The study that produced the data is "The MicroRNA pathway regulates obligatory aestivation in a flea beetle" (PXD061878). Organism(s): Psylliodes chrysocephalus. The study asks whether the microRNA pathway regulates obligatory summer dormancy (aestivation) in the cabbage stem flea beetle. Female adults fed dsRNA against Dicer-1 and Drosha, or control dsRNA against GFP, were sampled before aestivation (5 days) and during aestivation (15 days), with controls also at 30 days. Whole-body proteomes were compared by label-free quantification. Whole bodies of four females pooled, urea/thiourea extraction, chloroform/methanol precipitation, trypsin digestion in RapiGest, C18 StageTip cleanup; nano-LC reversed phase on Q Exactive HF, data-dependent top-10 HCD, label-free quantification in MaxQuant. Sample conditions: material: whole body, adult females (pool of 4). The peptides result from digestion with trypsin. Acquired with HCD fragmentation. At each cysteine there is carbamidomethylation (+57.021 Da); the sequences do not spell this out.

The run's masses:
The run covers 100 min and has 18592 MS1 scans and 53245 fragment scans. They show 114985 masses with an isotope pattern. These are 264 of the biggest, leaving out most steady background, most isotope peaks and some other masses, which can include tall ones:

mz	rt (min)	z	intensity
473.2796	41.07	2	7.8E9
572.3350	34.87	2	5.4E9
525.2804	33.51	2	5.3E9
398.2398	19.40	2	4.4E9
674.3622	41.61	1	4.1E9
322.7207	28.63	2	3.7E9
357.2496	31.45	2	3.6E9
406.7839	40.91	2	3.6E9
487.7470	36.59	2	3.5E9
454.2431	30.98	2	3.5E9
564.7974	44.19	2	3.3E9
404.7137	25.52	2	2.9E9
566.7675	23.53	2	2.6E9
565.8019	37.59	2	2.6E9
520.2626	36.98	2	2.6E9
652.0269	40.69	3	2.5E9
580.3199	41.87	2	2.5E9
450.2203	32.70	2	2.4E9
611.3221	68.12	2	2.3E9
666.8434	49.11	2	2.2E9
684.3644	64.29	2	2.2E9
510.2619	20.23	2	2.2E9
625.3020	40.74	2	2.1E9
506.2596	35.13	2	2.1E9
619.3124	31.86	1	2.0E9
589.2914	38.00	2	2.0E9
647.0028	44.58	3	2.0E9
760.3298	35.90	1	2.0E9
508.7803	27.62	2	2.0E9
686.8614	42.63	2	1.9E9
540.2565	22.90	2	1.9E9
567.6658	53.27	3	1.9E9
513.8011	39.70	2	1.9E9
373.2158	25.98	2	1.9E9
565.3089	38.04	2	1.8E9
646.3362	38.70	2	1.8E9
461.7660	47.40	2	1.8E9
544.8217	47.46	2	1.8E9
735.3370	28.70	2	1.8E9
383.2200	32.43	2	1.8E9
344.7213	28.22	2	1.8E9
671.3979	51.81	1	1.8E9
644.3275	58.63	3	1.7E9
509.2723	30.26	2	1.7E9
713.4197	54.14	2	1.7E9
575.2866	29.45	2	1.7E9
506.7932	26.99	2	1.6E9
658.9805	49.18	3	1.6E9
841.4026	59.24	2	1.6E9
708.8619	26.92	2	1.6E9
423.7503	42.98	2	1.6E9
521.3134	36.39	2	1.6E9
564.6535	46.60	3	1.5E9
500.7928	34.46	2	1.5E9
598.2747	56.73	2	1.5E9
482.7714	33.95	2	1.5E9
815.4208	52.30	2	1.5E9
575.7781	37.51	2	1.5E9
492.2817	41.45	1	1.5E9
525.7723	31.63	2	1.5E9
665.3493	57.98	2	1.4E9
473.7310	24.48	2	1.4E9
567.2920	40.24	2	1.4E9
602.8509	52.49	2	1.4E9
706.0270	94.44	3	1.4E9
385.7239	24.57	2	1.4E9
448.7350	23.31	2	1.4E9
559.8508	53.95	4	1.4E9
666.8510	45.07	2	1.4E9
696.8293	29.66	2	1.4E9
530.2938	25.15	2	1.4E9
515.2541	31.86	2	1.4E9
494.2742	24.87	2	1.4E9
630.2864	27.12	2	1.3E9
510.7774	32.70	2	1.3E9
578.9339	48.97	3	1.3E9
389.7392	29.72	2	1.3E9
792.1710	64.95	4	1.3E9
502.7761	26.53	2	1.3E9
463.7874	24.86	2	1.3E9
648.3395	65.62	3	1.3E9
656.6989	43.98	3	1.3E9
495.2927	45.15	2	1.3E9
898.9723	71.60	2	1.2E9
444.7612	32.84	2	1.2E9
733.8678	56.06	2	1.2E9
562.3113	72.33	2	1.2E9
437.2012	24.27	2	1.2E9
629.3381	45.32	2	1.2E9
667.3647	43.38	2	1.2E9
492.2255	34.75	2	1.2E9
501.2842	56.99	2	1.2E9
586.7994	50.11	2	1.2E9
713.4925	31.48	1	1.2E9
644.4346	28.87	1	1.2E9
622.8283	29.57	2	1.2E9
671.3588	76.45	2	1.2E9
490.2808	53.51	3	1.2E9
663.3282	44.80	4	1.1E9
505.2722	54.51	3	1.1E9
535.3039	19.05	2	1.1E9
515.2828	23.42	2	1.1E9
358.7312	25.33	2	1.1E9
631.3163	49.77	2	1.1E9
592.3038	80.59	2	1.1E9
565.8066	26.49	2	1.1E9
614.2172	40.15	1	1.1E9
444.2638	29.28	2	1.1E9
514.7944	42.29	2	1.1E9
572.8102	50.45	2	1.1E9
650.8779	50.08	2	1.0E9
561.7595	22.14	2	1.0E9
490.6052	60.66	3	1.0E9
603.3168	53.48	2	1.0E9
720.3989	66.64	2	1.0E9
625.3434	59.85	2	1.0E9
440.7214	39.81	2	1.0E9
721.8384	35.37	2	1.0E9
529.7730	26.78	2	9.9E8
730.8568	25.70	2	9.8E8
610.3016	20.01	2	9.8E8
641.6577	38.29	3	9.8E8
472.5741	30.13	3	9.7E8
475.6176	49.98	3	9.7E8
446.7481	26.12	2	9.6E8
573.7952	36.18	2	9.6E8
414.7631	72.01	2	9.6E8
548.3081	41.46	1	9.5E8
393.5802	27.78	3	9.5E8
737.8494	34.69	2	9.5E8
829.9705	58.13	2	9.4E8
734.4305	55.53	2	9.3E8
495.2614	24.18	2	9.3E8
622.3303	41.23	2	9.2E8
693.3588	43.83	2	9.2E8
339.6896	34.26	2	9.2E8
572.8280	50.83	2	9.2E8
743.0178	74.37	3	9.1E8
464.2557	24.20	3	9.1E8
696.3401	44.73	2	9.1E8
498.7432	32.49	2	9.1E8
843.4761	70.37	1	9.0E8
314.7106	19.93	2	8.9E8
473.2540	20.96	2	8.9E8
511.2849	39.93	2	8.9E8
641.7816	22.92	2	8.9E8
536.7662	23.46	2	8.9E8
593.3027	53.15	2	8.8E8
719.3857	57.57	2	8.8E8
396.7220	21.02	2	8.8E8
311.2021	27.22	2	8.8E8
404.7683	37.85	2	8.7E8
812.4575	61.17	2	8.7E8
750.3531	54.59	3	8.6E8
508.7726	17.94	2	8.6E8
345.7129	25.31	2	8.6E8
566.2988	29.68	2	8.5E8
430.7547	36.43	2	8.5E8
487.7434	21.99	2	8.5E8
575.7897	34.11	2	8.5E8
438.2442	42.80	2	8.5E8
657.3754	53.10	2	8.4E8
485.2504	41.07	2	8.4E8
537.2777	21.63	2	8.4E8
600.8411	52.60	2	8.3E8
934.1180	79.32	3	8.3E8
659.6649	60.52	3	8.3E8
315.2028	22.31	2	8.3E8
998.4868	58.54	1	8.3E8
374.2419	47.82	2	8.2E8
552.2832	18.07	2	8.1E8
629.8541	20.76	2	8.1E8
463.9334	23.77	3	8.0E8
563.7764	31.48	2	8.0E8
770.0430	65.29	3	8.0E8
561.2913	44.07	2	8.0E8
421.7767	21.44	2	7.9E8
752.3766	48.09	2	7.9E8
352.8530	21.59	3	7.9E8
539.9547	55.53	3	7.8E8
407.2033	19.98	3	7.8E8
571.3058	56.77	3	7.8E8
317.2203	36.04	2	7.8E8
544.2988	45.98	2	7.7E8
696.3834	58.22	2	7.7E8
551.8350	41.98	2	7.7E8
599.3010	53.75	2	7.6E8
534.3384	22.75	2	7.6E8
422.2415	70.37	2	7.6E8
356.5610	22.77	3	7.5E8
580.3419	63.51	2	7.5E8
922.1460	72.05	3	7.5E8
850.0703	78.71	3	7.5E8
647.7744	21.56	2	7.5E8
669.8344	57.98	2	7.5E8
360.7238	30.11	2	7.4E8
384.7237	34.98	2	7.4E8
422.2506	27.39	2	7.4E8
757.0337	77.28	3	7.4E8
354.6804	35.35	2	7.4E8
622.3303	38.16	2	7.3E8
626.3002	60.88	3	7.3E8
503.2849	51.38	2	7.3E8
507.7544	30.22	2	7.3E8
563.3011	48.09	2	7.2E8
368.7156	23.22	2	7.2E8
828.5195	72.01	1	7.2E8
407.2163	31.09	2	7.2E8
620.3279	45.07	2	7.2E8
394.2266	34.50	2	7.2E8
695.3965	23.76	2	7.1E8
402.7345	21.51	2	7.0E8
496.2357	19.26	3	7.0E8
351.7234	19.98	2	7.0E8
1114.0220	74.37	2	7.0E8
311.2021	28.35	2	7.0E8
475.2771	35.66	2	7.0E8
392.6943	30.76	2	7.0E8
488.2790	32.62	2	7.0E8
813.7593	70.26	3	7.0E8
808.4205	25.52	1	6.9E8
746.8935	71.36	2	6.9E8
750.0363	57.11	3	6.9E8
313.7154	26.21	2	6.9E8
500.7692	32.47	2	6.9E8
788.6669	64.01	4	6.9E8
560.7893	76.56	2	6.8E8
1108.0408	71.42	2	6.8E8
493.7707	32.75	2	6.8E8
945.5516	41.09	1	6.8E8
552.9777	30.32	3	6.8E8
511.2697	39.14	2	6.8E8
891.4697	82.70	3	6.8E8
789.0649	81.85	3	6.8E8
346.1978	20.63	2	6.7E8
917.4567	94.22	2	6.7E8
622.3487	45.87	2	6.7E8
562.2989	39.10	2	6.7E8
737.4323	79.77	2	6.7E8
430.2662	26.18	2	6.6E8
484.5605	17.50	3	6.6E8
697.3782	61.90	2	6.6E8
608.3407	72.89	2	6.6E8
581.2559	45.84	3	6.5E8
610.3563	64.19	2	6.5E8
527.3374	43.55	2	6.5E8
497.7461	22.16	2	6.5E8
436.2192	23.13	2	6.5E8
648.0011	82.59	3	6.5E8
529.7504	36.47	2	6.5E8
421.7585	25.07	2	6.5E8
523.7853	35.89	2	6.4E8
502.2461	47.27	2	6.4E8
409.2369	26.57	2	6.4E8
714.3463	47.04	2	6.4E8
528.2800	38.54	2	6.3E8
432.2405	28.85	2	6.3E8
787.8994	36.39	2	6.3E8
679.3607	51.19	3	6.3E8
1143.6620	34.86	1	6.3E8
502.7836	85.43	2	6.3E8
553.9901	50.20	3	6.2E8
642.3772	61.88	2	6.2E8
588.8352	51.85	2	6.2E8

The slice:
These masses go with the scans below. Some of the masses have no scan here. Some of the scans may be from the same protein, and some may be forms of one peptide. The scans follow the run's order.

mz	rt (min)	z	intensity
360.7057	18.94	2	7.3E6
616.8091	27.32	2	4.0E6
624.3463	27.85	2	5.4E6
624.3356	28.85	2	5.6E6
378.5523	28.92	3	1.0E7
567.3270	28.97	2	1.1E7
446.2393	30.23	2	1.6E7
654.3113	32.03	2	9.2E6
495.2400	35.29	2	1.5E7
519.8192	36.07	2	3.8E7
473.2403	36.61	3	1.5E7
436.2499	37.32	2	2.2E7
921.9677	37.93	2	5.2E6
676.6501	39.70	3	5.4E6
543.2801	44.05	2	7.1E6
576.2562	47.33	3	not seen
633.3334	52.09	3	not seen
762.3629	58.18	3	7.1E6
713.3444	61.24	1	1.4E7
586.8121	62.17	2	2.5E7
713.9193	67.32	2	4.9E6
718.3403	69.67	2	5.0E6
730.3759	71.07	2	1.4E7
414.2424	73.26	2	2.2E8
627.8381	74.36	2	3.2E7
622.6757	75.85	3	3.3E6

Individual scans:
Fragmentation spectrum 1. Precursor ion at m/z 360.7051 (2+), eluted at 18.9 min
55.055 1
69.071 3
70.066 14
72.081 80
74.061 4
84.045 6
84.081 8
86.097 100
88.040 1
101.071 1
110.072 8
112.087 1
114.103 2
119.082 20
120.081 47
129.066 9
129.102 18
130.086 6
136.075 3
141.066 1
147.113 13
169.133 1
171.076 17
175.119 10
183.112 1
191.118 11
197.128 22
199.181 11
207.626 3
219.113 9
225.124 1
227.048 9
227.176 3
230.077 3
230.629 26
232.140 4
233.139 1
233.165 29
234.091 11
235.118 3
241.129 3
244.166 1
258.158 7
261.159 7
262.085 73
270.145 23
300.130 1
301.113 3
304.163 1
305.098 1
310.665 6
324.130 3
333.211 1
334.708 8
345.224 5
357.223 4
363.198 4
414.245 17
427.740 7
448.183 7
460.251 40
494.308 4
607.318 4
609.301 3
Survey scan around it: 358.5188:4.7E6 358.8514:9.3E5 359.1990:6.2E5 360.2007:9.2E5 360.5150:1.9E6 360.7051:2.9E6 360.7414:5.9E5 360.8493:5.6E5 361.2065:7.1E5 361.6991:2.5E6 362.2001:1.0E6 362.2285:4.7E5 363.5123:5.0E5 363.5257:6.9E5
Assignment: unidentified

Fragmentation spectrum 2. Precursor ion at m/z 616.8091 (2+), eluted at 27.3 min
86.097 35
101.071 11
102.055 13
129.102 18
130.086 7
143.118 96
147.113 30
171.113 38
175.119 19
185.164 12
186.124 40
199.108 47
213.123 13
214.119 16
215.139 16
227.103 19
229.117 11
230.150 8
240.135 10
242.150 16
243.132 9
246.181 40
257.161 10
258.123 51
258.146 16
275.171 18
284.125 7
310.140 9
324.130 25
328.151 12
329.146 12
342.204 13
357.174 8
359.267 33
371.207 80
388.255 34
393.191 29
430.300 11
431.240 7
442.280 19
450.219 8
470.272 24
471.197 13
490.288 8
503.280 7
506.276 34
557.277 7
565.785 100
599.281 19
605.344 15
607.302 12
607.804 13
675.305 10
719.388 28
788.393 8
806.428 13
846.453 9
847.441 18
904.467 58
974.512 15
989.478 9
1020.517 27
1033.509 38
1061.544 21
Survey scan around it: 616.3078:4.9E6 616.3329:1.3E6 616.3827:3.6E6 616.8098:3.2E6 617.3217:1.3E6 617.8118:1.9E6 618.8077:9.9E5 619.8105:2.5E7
Assignment: TPEGQNVLSMR selected as M+1
Match confidence: 0.99
Protein: Dolichyl-diphosphooligosaccharide--protein glycosyltransferase subunit 1 (PSYICH_LOCUS916, A0A9P0G5B7)
Annotated peaks: 86.097 = imm(L/I), 101.071 = imm(Q), 102.055 = imm(E), 171.113 = a2, 175.119 = y1, 199.108 = b2, 284.125 = internal PEG, 310.140 = b3-18, 328.151 = b3, 393.191 = y3, 506.276 = y4, 557.277 = y10-17^2, 565.785 = y10^2, 605.344 = y5, 607.302 = p-18^2, 607.804 = p-18^2+i, 719.388 = y6, 847.441 = y7, 904.467 = y8, 1033.509 = y9

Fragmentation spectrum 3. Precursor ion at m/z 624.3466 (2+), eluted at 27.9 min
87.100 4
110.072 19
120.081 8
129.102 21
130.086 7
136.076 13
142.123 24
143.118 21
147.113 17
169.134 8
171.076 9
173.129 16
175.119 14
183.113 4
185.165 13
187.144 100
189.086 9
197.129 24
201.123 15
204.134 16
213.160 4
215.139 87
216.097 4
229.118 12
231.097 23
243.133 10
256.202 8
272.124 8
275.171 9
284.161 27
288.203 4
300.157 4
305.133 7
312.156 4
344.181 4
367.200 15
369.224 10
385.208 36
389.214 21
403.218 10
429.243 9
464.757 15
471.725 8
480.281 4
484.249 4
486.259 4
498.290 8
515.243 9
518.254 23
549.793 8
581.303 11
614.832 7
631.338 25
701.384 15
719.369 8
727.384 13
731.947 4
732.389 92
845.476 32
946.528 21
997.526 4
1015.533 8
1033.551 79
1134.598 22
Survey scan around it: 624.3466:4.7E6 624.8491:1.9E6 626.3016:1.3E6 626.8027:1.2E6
Assignment: ITSTITLENAGK
Match confidence: 0.99
Protein: Dolichyl-diphosphooligosaccharide--protein glycosyltransferase subunit 1 (PSYICH_LOCUS916, A0A9P0G5B7)
Annotated peaks: 129.102 = y1-18, 130.086 = y1-17, 147.113 = y1, 171.076 = internal TS-18, 187.144 = a2, 189.086 = internal TS, 197.129 = b2-18, 204.134 = y2, 215.139 = b2, 243.133 = internal LE, 275.171 = y3, 284.161 = b3-18, 344.181 = internal TLE, 385.208 = b4-18, 389.214 = y4, 403.218 = b4, 464.757 = y9-18^2, 498.290 = b5-18, 518.254 = y5, 631.338 = y6, 732.389 = y7, 845.476 = y8, 946.528 = y9, 1015.533 = y10-18, 1033.551 = y10, 1134.598 = y11

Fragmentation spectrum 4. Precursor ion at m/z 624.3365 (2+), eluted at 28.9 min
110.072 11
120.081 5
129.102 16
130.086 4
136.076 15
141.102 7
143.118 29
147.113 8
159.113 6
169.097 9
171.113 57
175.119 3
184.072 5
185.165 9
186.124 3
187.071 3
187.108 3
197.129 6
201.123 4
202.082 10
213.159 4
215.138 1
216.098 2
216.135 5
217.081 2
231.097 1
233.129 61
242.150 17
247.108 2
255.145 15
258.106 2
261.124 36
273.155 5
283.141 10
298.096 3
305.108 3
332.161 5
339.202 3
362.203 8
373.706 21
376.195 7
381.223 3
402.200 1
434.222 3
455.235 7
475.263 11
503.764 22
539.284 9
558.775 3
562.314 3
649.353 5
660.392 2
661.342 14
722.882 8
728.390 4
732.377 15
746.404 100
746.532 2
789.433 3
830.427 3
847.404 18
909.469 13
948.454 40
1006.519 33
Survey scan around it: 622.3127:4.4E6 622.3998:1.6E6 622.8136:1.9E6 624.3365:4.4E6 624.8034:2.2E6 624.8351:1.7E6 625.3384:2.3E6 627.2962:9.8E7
Assignment: GLAPYPSSISQK
Match confidence: 0.99
Protein: Dolichyl-diphosphooligosaccharide--protein glycosyltransferase subunit 1 (PSYICH_LOCUS916, A0A9P0G5B7)
Annotated peaks: 129.102 = y1-18, 130.086 = y1-17, 136.076 = imm(Y), 141.102 = internal AP-28, 143.118 = a2, 147.113 = y1, 169.097 = internal AP, 171.113 = b2, 201.123 = internal SI, 216.098 = internal SQ, 233.129 = internal PY-28, 242.150 = b3, 261.124 = internal PY, 332.161 = internal APY, 339.202 = b4, 362.203 = y3, 373.706 = y7^2, 455.235 = y8^2, 503.764 = y9^2, 539.284 = y10^2, 562.314 = y5, 649.353 = y6, 728.390 = y7-18, 746.404 = y7, 909.469 = y8, 1006.519 = y9
Further peaks fit a co-eluting peptide: GGSVTDAWVNSR, charge 2, m/z 624.80; its peaks: 175.119 = y1, 202.082 = b3, 376.195 = y3, 402.200 = b5, 475.263 = y4, 661.342 = y5, 732.377 = y6, 847.404 = y7, 948.454 = y8

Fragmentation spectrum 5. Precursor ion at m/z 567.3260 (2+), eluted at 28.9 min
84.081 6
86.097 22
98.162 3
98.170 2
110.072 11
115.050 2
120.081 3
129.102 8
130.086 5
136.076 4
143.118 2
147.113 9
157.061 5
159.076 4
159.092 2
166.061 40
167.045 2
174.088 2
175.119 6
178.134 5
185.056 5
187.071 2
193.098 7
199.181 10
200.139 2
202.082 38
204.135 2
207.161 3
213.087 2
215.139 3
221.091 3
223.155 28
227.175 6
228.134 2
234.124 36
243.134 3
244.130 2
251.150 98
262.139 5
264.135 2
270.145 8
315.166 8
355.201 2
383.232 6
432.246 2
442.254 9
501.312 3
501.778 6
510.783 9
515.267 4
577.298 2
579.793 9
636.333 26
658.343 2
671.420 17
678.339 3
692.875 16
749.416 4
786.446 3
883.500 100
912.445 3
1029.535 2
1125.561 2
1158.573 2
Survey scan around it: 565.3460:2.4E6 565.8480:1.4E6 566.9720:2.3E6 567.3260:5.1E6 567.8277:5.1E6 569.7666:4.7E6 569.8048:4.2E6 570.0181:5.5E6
Assignment: LHPDGLAALAR
Match confidence: 0.98
Protein: Uncharacterized protein (PSYICH_LOCUS2717, A0A9P0CF01)
Annotated peaks: 86.097 = imm(L/I), 110.072 = imm(H), 175.119 = y1, 213.087 = internal PD, 223.155 = a2, 251.150 = b2, 442.254 = y9^2, 501.312 = y5, 501.778 = y10-18^2, 510.783 = y10^2, 671.420 = y7, 786.446 = y8, 883.500 = y9
Further peaks fit a co-eluting peptide: SNIILESQRPEGLDK, charge 3, m/z 566.97; its peaks: 147.113 = y1, 202.082 = b2, 262.139 = y2, 315.166 = b3, 432.246 = y4, 658.343 = y6, 1029.535 = y9, 1158.573 = y10

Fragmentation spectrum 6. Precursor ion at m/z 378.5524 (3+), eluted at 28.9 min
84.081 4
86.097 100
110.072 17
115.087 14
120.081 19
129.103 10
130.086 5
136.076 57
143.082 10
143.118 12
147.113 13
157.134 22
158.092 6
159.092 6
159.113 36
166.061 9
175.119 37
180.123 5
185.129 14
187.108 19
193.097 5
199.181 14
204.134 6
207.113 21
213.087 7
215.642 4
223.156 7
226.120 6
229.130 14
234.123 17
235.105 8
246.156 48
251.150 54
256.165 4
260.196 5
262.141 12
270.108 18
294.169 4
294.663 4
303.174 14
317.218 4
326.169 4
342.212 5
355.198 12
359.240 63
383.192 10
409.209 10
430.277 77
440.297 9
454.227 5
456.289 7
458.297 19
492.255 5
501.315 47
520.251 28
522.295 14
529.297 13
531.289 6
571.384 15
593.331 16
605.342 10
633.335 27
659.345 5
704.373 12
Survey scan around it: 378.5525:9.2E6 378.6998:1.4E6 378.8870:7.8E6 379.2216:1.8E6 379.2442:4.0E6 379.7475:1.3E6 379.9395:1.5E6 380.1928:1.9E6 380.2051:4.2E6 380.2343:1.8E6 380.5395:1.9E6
Same neutral mass as scan 5, in a different charge state and at about the same time. Recurring here: scan 5's b2, y1 and y5.
Assignment: LHPDGLAALAR
Match confidence: 0.99
Protein: Uncharacterized protein (PSYICH_LOCUS2717, A0A9P0CF01)
Annotated peaks: 86.097 = imm(L/I), 110.072 = imm(H), 115.087 = internal AA-28, 143.082 = internal AA, 157.134 = internal LA-28, 158.092 = y1-17, 175.119 = y1, 180.123 = y3^2, 185.129 = internal LA, 213.087 = internal PD, 215.642 = y4^2, 223.156 = a2, 229.130 = y2-17, 246.156 = y2, 251.150 = b2, 256.165 = internal LAA, 270.108 = internal PDG, 342.212 = y3-17, 359.240 = y3, 383.192 = internal PDGL, 430.277 = y4, 454.227 = internal PDGLA, 492.255 = a5, 501.315 = y5, 520.251 = b5, 605.342 = a6, 633.335 = b6, 704.373 = b7

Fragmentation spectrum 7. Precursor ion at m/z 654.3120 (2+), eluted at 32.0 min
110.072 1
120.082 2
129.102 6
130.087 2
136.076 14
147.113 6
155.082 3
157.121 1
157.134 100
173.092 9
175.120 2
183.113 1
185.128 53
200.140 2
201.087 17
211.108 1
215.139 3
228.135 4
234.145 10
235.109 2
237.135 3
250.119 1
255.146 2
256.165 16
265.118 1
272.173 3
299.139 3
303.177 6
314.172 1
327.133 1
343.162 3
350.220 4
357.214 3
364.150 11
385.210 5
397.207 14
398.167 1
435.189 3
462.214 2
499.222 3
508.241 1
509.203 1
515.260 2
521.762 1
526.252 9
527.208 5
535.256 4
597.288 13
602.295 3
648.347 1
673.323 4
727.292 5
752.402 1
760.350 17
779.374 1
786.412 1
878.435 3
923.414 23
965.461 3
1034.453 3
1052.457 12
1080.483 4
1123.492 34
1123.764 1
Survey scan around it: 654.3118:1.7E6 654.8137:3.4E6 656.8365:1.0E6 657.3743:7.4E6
Assignment: AIAEYYAEYSK
Match confidence: 0.99
Protein: Uncharacterized protein (PSYICH_LOCUS2717, A0A9P0CF01)
Annotated peaks: 129.102 = y1-18, 130.087 = y1-17, 136.076 = imm(Y), 147.113 = y1, 157.134 = a2, 173.092 = internal AE-28, 185.128 = b2, 201.087 = internal AE, 234.145 = y2, 235.109 = internal YA, 256.165 = b3, 299.139 = internal YY-28, 314.172 = internal IAE, 327.133 = internal YY, 357.214 = a4, 364.150 = internal AEY, 385.210 = b4, 397.207 = y3, 462.214 = y7^2, 508.241 = y4-18, 526.252 = y4, 597.288 = y5, 760.350 = y6, 923.414 = y7, 1034.453 = y8-18, 1052.457 = y8, 1123.492 = y9

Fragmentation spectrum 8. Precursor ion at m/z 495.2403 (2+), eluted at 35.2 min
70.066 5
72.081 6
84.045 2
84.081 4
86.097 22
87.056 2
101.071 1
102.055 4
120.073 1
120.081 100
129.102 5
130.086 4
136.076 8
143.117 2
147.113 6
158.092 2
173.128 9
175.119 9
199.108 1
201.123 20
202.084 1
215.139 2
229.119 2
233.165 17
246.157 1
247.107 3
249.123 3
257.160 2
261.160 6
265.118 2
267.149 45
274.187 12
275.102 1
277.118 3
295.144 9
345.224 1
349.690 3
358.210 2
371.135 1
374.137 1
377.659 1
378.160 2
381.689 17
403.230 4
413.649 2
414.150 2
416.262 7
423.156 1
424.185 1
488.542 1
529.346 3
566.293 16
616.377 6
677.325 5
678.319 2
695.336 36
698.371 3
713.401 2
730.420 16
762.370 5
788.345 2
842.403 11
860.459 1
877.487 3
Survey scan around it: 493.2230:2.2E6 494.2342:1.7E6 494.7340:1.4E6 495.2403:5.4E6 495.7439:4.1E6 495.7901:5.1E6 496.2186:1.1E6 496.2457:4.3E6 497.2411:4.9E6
Assignment: FFEYEVR
Match confidence: 0.99
Protein: Uncharacterized protein (PSYICH_LOCUS2717, A0A9P0CF01)
Annotated peaks: 72.081 = imm(V), 84.045 = imm(E-18), 102.055 = imm(E), 120.081 = imm(F), 136.076 = imm(Y), 158.092 = y1-17, 175.119 = y1, 201.123 = internal EV-28, 229.119 = internal EV, 249.123 = internal FE-28, 257.160 = y2-17, 267.149 = a2, 274.187 = y2, 277.118 = internal FE, 295.144 = b2, 403.230 = y3, 424.185 = b3, 566.293 = y4, 677.325 = y5-18, 695.336 = y5, 842.403 = y6

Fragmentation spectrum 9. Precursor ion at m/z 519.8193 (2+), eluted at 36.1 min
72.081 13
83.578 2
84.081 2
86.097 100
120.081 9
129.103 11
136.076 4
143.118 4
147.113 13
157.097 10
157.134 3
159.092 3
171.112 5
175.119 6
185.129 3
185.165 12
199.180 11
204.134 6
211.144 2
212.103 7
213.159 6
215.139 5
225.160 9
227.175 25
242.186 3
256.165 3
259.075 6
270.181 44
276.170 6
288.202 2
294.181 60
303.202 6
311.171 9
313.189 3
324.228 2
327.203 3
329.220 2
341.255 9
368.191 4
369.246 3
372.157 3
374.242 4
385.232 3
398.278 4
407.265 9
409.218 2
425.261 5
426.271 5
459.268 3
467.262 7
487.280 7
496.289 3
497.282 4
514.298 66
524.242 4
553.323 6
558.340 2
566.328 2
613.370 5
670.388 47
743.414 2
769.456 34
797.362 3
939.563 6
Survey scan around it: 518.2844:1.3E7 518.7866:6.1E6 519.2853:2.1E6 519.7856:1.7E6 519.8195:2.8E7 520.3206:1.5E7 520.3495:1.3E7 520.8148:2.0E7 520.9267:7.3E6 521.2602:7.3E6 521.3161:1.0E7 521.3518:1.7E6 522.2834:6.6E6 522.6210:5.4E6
Assignment: VGIVGVPNVGK
Match confidence: 0.99
Protein: Obg-like ATPase 1 (PSYICH_LOCUS1625, A0A9P0G7E7)
Annotated peaks: 72.081 = imm(V), 84.081 = imm(K-17), 86.097 = imm(L/I), 129.103 = a2, 143.118 = internal GI-28, 147.113 = y1, 157.097 = b2, 171.112 = internal GI, 185.165 = internal IV-28, 204.134 = y2, 212.103 = internal PN, 213.159 = internal IV, 242.186 = a3, 256.165 = internal VGV, 270.181 = b3, 303.202 = y3, 311.171 = internal VPN, 327.203 = internal GIVG, 341.255 = a4, 368.191 = internal GVPN, 369.246 = b4, 385.232 = y8^2, 398.278 = a5, 426.271 = b5, 514.298 = y5, 613.370 = y6, 670.388 = y7, 769.456 = y8, 939.563 = y10

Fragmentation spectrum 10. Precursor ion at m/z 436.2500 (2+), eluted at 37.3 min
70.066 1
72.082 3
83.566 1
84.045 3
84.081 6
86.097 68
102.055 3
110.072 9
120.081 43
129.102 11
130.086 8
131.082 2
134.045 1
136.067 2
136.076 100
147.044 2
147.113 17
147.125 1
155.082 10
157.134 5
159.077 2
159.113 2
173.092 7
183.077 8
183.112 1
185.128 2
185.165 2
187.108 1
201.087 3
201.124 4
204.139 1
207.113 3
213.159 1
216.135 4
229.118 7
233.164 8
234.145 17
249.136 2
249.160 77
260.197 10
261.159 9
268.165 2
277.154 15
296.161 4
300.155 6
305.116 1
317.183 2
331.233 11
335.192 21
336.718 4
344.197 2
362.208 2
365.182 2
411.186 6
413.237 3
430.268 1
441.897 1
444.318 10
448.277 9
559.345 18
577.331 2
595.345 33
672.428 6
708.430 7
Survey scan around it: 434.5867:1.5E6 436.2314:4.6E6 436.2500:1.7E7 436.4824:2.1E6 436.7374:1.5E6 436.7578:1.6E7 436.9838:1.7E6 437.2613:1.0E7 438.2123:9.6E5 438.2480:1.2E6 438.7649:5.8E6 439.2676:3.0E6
Assignment: YLFLTSK
Match confidence: 0.99
Protein: Obg-like ATPase 1 (PSYICH_LOCUS1625, A0A9P0G7E7)
Annotated peaks: 84.081 = imm(K-17), 86.097 = imm(L/I), 120.081 = imm(F), 129.102 = y1-18, 130.086 = y1-17, 136.076 = imm(Y), 147.113 = y1, 216.135 = y2-18, 233.164 = internal LF-28, 234.145 = y2, 249.160 = a2, 261.159 = internal LF, 277.154 = b2, 317.183 = y3-18, 335.192 = y3, 344.197 = internal FLT-18, 362.208 = internal FLT, 430.268 = y4-18, 448.277 = y4, 577.331 = y5-18, 595.345 = y5, 708.430 = y6

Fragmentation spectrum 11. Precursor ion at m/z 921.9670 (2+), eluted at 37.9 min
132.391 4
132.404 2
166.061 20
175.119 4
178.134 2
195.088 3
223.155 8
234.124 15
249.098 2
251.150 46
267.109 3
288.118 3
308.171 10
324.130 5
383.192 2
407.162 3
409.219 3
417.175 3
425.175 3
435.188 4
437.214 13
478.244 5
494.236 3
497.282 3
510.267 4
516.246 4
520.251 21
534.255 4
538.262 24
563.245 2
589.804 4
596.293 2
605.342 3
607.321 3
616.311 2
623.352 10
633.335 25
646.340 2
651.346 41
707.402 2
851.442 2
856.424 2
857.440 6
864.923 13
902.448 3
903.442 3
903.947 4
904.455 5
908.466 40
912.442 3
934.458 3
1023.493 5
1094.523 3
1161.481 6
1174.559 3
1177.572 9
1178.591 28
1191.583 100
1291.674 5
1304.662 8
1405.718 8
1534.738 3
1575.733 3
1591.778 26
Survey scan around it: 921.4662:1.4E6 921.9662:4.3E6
Assignment: none found

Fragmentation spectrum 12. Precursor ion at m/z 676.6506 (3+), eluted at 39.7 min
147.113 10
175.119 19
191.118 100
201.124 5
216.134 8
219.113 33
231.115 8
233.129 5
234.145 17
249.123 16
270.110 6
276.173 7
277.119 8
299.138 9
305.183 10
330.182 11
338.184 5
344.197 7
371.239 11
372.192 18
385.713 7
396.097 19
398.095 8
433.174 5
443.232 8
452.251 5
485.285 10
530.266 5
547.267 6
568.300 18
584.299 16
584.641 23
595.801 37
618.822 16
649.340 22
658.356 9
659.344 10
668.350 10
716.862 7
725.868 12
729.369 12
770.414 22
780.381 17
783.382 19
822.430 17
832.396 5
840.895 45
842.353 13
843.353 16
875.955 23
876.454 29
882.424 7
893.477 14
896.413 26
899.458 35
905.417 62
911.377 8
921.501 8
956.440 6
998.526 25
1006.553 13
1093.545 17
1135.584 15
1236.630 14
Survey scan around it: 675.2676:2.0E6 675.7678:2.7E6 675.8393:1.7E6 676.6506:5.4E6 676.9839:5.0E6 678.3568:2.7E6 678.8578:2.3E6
Assignment: AFEDDDVTHVEGEVNPVR
Match confidence: 0.99
Protein: Obg-like ATPase 1 (PSYICH_LOCUS1625, A0A9P0G7E7)
Annotated peaks: 175.119 = y1, 191.118 = a2, 201.124 = internal VT, 219.113 = b2, 249.123 = internal FE-28, 277.119 = internal FE, 338.184 = internal VTH, 371.239 = y3, 385.713 = y7^2, 485.285 = y4, 568.300 = y10^2, 618.822 = y11^2, 659.344 = y12-18^2, 668.350 = y12^2, 716.862 = y13-18^2, 725.868 = y13^2, 770.414 = y7, 783.382 = y14^2, 840.895 = y15^2, 882.424 = y8-17, 896.413 = y16-18^2, 899.458 = y8, 905.417 = y16^2, 998.526 = y9, 1135.584 = y10, 1236.630 = y11

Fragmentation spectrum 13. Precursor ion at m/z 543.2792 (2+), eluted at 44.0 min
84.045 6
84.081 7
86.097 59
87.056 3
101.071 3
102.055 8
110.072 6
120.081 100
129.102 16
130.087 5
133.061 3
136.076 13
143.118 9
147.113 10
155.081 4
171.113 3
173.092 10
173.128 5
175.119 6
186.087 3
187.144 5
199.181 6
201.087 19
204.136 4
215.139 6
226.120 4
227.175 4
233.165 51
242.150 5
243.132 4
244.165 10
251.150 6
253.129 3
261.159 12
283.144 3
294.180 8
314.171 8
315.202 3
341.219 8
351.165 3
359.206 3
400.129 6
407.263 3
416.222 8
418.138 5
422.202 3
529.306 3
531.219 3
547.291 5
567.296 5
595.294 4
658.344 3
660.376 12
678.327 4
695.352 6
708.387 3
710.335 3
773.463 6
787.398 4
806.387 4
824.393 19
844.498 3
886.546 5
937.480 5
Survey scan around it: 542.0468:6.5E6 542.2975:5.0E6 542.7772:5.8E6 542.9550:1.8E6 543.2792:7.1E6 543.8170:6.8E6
Assignment: FLEQCIFK selected as M+1
Match confidence: 0.99
Protein: Actin-related protein 3 (PSYICH_LOCUS3350, A0A9P0CMN3)
Annotated peaks: 84.045 = imm(E-18), 84.081 = imm(K-17), 86.097 = imm(L/I), 101.071 = imm(Q), 102.055 = imm(E), 120.081 = imm(F), 129.102 = y1-18, 130.087 = y1-17, 147.113 = y1, 215.139 = internal LE-28, 233.165 = a2, 243.132 = internal LE, 261.159 = b2, 294.180 = y2, 400.129 = internal EQC-18, 407.263 = y3, 418.138 = internal EQC, 531.219 = internal LEQC, 567.296 = y4, 678.327 = y5-17, 695.352 = y5, 806.387 = y6-18, 824.393 = y6, 937.480 = y7

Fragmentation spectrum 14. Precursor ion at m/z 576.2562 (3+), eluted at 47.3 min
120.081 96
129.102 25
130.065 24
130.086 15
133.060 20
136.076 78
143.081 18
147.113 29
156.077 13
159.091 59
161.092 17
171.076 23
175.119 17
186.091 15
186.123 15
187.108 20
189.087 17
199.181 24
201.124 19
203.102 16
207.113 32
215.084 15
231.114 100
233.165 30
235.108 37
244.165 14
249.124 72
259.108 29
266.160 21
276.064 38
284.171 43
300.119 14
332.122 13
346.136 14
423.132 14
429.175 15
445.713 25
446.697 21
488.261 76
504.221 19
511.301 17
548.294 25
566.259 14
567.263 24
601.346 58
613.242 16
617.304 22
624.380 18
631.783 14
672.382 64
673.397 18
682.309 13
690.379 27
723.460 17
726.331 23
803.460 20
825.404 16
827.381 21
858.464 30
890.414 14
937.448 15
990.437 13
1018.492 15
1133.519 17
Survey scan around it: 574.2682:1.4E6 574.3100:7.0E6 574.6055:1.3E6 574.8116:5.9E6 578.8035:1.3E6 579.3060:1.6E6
Assignment: EFSTEDCWALGFHK
Match confidence: 0.99
Protein: Selenoprotein F (PSYICH_LOCUS7703, A0A9P0G8W9)
Annotated peaks: 120.081 = imm(F), 129.102 = y1-18, 130.086 = y1-17, 147.113 = y1, 159.091 = imm(W), 249.124 = a2, 259.108 = b2-18, 266.160 = y2-18, 284.171 = y2, 346.136 = b3-18, 488.261 = y4, 567.263 = y9^2, 601.346 = y5, 631.783 = y10^2, 672.382 = y6, 682.309 = y11^2, 858.464 = y7, 1018.492 = y8, 1133.519 = y9

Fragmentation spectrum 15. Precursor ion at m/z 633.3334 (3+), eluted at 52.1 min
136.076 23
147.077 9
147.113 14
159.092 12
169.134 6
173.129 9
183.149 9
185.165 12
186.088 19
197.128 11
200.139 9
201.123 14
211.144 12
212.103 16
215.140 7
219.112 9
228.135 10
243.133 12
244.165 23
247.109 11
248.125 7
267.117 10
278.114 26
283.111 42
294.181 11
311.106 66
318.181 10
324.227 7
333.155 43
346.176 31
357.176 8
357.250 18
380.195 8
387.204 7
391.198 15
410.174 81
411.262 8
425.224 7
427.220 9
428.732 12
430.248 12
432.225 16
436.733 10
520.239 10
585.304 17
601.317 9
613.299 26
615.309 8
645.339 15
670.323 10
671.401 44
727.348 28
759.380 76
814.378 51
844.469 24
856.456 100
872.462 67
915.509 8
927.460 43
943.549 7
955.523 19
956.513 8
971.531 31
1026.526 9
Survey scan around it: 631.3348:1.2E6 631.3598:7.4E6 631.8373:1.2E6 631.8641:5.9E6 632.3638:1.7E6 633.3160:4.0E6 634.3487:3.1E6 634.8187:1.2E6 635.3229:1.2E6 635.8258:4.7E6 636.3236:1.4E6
Assignment: RPLYDNIVLSGGSTMFK
Match confidence: 0.99
Protein: Actin-related protein 3 (PSYICH_LOCUS3350, A0A9P0CMN3)
Annotated peaks: 136.076 = imm(Y), 147.113 = y1, 294.181 = y2, 380.195 = b6^2, 425.224 = y3, 436.733 = b7^2, 613.299 = y5, 645.339 = b5, 670.323 = y6, 727.348 = y7, 759.380 = b6, 814.378 = y8, 844.469 = a7, 872.462 = b7, 927.460 = y9, 971.531 = b8, 1026.526 = y10
Further peaks fit a co-eluting peptide: M[Oxidation]YVPESLWPK, charge 2, m/z 633.32; its peaks: 244.165 = y2, 311.106 = b2, 410.174 = b3, 430.248 = y3, 856.456 = y7, 955.523 = y8

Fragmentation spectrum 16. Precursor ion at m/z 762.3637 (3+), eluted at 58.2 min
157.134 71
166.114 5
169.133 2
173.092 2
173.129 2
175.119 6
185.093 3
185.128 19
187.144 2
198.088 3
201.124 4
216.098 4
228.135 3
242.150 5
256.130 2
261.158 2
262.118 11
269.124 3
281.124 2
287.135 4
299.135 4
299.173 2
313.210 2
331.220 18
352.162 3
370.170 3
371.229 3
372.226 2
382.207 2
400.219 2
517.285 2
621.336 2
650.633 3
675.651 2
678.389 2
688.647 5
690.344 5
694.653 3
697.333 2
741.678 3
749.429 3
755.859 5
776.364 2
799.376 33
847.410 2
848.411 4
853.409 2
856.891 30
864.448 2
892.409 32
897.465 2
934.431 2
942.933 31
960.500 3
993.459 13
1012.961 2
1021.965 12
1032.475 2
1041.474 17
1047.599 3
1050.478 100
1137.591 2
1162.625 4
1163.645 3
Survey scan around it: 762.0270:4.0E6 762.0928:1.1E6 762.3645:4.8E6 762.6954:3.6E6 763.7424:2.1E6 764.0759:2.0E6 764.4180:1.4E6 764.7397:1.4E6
Assignment: AIGGTTADSMCEILAFEADRR selected as M+1
Match confidence: 0.99
Protein: Uncharacterized protein (PSYICH_LOCUS2717, A0A9P0CF01)
Annotated peaks: 157.134 = a2, 166.114 = y2^2, 173.092 = internal TA, 175.119 = y1, 185.128 = b2, 198.088 = internal GGT-18, 216.098 = internal GGT, 228.135 = internal IGG, 242.150 = b3, 299.173 = b4, 313.210 = y2-18, 331.220 = y2, 372.226 = a5, 382.207 = b5-18, 400.219 = b5, 517.285 = y4, 690.344 = y11^2, 755.859 = y12^2, 776.364 = y6-17, 799.376 = y13^2, 847.410 = y7-17, 848.411 = y7-17+i, 856.891 = y14^2, 892.409 = y15^2, 942.933 = y16^2, 993.459 = y17^2, 1012.961 = y18-18^2, 1021.965 = y18^2, 1041.474 = y19-18^2, 1050.478 = y19^2

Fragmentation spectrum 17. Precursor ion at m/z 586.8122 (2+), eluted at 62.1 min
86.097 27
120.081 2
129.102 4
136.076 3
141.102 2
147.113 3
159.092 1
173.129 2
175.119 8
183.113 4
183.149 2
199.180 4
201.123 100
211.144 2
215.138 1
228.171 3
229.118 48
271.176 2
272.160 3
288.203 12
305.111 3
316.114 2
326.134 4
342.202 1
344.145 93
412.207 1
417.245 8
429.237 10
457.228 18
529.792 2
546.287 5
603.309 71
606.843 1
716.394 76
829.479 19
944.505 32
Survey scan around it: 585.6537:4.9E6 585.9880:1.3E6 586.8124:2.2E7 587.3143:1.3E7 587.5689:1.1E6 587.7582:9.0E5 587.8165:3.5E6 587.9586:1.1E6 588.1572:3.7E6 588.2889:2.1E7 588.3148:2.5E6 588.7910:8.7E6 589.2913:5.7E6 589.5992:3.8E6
Assignment: DLDIIGEELR
Match confidence: 0.99
Protein: Obg-like ATPase 1 (PSYICH_LOCUS1625, A0A9P0G7E7)
Annotated peaks: 86.097 = imm(L/I), 175.119 = y1, 201.123 = a2, 229.118 = b2, 271.176 = y2-17, 288.203 = y2, 316.114 = internal GEE, 326.134 = b3-18, 342.202 = internal LDI, 344.145 = b3, 417.245 = y3, 429.237 = a4, 457.228 = b4, 546.287 = y4, 603.309 = y5, 716.394 = y6, 829.479 = y7, 944.505 = y8

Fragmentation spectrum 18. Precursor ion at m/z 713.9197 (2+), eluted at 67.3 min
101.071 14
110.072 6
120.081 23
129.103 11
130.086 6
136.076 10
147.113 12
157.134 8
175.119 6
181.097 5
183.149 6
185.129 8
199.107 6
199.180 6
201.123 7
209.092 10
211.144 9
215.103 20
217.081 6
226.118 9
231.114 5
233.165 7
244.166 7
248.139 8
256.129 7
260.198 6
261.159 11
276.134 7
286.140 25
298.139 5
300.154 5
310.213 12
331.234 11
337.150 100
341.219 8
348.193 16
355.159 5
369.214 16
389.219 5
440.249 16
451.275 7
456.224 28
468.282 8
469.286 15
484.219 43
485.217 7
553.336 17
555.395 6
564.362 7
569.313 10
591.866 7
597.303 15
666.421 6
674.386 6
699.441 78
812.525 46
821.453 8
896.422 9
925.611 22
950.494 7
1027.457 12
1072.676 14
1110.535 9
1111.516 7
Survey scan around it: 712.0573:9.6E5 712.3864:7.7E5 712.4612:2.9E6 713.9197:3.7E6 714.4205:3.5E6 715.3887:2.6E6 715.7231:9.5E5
Assignment: EPQFIIPSAIAIK
Match confidence: 0.99
Protein: Actin-related protein 3 (PSYICH_LOCUS3350, A0A9P0CMN3)
Annotated peaks: 101.071 = imm(Q), 120.081 = imm(F), 129.103 = y1-18, 130.086 = y1-17, 147.113 = y1, 157.134 = internal AI-28, 183.149 = internal IP-28, 185.129 = internal AI, 199.107 = a2, 209.092 = b2-18, 211.144 = internal IP, 226.118 = internal PQ, 233.165 = internal FI-28, 248.139 = internal QF-28, 256.129 = internal PSA, 260.198 = y2, 261.159 = internal FI, 276.134 = internal QF, 331.234 = y3, 337.150 = b3-18, 341.219 = y7-18^2, 355.159 = b3, 369.214 = internal IPSA, 389.219 = internal QFI, 440.249 = internal PSAIA, 484.219 = b4-18, 553.336 = internal PSAIAI, 591.866 = y11-18^2, 597.303 = b5-18, 699.441 = y7, 812.525 = y8, 925.611 = y9, 1072.676 = y10

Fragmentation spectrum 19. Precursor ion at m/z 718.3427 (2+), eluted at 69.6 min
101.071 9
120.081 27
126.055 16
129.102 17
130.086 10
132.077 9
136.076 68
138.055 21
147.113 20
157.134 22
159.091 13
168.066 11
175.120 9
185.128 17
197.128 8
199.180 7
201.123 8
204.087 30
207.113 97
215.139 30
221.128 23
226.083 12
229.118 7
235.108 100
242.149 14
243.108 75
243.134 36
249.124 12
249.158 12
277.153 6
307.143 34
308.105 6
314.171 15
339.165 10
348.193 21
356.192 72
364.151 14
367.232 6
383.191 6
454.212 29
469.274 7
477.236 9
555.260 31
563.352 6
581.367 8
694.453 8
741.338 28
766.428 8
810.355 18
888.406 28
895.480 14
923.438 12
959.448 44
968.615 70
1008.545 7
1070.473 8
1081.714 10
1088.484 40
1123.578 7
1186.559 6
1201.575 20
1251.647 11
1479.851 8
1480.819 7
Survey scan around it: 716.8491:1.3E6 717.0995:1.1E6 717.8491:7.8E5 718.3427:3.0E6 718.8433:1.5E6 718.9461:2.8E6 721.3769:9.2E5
Assignment: AYLEAFWTFCK
Match confidence: 0.99
Protein: Uncharacterized protein (PSYICH_LOCUS2717, A0A9P0CF01)
Annotated peaks: 120.081 = imm(F), 129.102 = y1-18, 130.086 = y1-17, 136.076 = imm(Y), 147.113 = y1, 159.091 = imm(W), 207.113 = a2, 215.139 = internal LE-28, 221.128 = internal TF-28, 235.108 = b2, 243.134 = internal LE, 249.124 = internal TF, 249.158 = internal YL-28, 277.153 = internal YL, 307.143 = y2, 308.105 = internal FC, 314.171 = internal LEA, 348.193 = b3, 454.212 = y3, 477.236 = b4, 555.260 = y4, 741.338 = y5, 888.406 = y6, 959.448 = y7, 1070.473 = y8-18, 1088.484 = y8, 1201.575 = y9

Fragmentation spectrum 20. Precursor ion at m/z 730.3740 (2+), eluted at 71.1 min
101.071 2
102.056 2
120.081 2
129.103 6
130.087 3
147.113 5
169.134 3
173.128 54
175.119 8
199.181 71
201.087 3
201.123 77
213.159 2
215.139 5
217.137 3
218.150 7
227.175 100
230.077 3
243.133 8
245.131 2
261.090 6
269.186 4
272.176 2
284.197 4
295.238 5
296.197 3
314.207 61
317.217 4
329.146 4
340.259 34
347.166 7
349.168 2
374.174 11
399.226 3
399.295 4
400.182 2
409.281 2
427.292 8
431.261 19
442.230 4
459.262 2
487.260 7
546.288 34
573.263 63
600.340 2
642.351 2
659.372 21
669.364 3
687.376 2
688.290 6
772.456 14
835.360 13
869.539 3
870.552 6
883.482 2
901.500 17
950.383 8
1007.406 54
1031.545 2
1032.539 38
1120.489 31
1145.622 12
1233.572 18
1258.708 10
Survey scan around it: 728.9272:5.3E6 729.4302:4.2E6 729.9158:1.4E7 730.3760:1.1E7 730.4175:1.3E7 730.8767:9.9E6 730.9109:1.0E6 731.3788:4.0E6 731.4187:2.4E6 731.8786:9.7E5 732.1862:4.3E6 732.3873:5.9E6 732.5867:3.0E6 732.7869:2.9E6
Assignment: ILLLGDFDPEGDR
Match confidence: 0.99
Protein: Low molecular weight phosphotyrosine protein phosphatase (PSYICH_LOCUS10120, A0A9P0D163)
Annotated peaks: 102.056 = imm(E), 120.081 = imm(F), 175.119 = y1, 199.181 = a2, 227.175 = b2, 284.197 = internal LLG, 340.259 = b3, 347.166 = y3, 399.226 = internal LLGD, 573.263 = y5, 688.290 = y6, 772.456 = b7, 835.360 = y7, 950.383 = y8, 1007.406 = y9, 1120.489 = y10, 1233.572 = y11

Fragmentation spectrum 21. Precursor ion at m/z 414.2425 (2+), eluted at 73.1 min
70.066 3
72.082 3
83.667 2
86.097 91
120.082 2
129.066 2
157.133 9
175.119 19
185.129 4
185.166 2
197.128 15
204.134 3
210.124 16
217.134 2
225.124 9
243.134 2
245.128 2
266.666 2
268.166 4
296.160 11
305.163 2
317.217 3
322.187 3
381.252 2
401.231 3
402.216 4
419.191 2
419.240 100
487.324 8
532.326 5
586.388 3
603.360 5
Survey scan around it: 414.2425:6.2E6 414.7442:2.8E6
Assignment: LQ[Ammonia-loss]ALIMR
Match confidence: 0.30
Protein: Kinesin-associated protein 3 (PSYICH_LOCUS8508, A0A9P0D1F0), if the peptide is right
Annotated peaks: 86.097 = imm(L/I), 157.133 = internal AL-28, 175.119 = y1, 185.129 = internal AL, 197.128 = a2, 225.124 = b2, 266.666 = y4^2, 268.166 = a3, 296.160 = b3, 401.231 = y3-18, 402.216 = y3-17, 419.240 = y3, 532.326 = y4, 603.360 = y5

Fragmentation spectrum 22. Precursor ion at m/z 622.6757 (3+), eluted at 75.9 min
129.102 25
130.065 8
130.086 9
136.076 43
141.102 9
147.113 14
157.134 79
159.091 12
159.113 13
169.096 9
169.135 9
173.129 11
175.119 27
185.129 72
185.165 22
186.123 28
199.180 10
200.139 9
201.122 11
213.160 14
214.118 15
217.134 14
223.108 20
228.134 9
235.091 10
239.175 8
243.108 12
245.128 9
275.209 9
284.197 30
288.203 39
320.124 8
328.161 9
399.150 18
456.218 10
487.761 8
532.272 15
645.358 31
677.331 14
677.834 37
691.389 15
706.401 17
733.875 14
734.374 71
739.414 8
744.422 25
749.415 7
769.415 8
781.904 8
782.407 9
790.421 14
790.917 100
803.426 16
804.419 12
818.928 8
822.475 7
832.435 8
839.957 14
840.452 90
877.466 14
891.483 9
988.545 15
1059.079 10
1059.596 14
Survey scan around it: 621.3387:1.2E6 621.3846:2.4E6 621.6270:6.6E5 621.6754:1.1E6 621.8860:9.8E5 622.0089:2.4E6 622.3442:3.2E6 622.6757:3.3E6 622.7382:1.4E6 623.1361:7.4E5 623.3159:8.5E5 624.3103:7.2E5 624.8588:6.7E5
Assignment: NNVLHLWPFVIEDLR selected as M+1
Match confidence: 0.95
Protein: F-actin monooxygenase (PSYICH_LOCUS3089, A0A9P0G9X8)
Annotated peaks: 159.091 = imm(W), 175.119 = y1, 288.203 = y2, 328.161 = b3, 487.761 = b8^2, 532.272 = y4, 645.358 = y5, 691.389 = b6, 744.422 = y6, 877.466 = b7, 891.483 = y7, 988.545 = y8

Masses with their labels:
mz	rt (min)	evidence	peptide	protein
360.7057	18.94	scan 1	no label	-
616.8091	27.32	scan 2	TPEGQNVLSMR selected as M+1	Dolichyl-diphosphooligosaccharide--protein glycosyltransferase subunit 1 (A0A9P0G5B7)
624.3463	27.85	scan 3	ITSTITLENAGK	Dolichyl-diphosphooligosaccharide--protein glycosyltransferase subunit 1 (A0A9P0G5B7)
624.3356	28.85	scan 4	GLAPYPSSISQK	Dolichyl-diphosphooligosaccharide--protein glycosyltransferase subunit 1 (A0A9P0G5B7)
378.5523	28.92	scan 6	LHPDGLAALAR	Uncharacterized protein (A0A9P0CF01)
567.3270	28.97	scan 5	LHPDGLAALAR	Uncharacterized protein (A0A9P0CF01)
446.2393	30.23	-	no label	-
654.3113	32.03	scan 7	AIAEYYAEYSK	Uncharacterized protein (A0A9P0CF01)
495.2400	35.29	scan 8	FFEYEVR	Uncharacterized protein (A0A9P0CF01)
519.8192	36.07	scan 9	VGIVGVPNVGK	Obg-like ATPase 1 (A0A9P0G7E7)
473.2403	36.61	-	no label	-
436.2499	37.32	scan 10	YLFLTSK	Obg-like ATPase 1 (A0A9P0G7E7)
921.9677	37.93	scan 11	no label	-
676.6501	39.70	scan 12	AFEDDDVTHVEGEVNPVR	Obg-like ATPase 1 (A0A9P0G7E7)
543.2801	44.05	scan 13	FLEQCIFK selected as M+1	Actin-related protein 3 (A0A9P0CMN3)
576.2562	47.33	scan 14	EFSTEDCWALGFHK	Selenoprotein F (A0A9P0G8W9)
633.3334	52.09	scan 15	RPLYDNIVLSGGSTMFK	Actin-related protein 3 (A0A9P0CMN3)
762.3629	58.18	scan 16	AIGGTTADSMCEILAFEADRR selected as M+1	Uncharacterized protein (A0A9P0CF01)
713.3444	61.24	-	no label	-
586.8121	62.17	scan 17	DLDIIGEELR	Obg-like ATPase 1 (A0A9P0G7E7)
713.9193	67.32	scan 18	EPQFIIPSAIAIK	Actin-related protein 3 (A0A9P0CMN3)
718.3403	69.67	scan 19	AYLEAFWTFCK	Uncharacterized protein (A0A9P0CF01)
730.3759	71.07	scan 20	ILLLGDFDPEGDR	Low molecular weight phosphotyrosine protein phosphatase (A0A9P0D163)
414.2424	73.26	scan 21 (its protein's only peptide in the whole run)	LQ[Ammonia-loss]ALIMR (only a guess)	Kinesin-associated protein 3 (A0A9P0D1F0), if the peptide is right (rests on one peptide)
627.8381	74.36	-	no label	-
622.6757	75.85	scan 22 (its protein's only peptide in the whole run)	NNVLHLWPFVIEDLR selected as M+1	F-actin monooxygenase (A0A9P0G9X8) (rests on one peptide)

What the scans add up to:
- Scans 2, 3 and 4: 3 peptides of Dolichyl-diphosphooligosaccharide--protein glycosyltransferase subunit 1 (PSYICH_LOCUS916, A0A9P0G5B7). These scans cover residues 42-53, 124-135 and 331-341 of its 459 residues.
- Scans 5, 6, 7, 8, 16 and 19: 5 peptides of Uncharacterized protein (PSYICH_LOCUS2717, A0A9P0CF01). These scans cover residues 51-82, 110-120, 129-139 and 157-163 of its 214 residues.
- Scans 9, 10, 12 and 17: 4 peptides of Obg-like ATPase 1 (PSYICH_LOCUS1625, A0A9P0G7E7). These scans cover residues 24-34, 125-152 and 215-221 of its 398 residues.
- Scans 13, 15 and 18: 3 peptides of Actin-related protein 3 (PSYICH_LOCUS3350, A0A9P0CMN3). These scans cover residues 25-37, 91-98 and 312-328 of its 417 residues.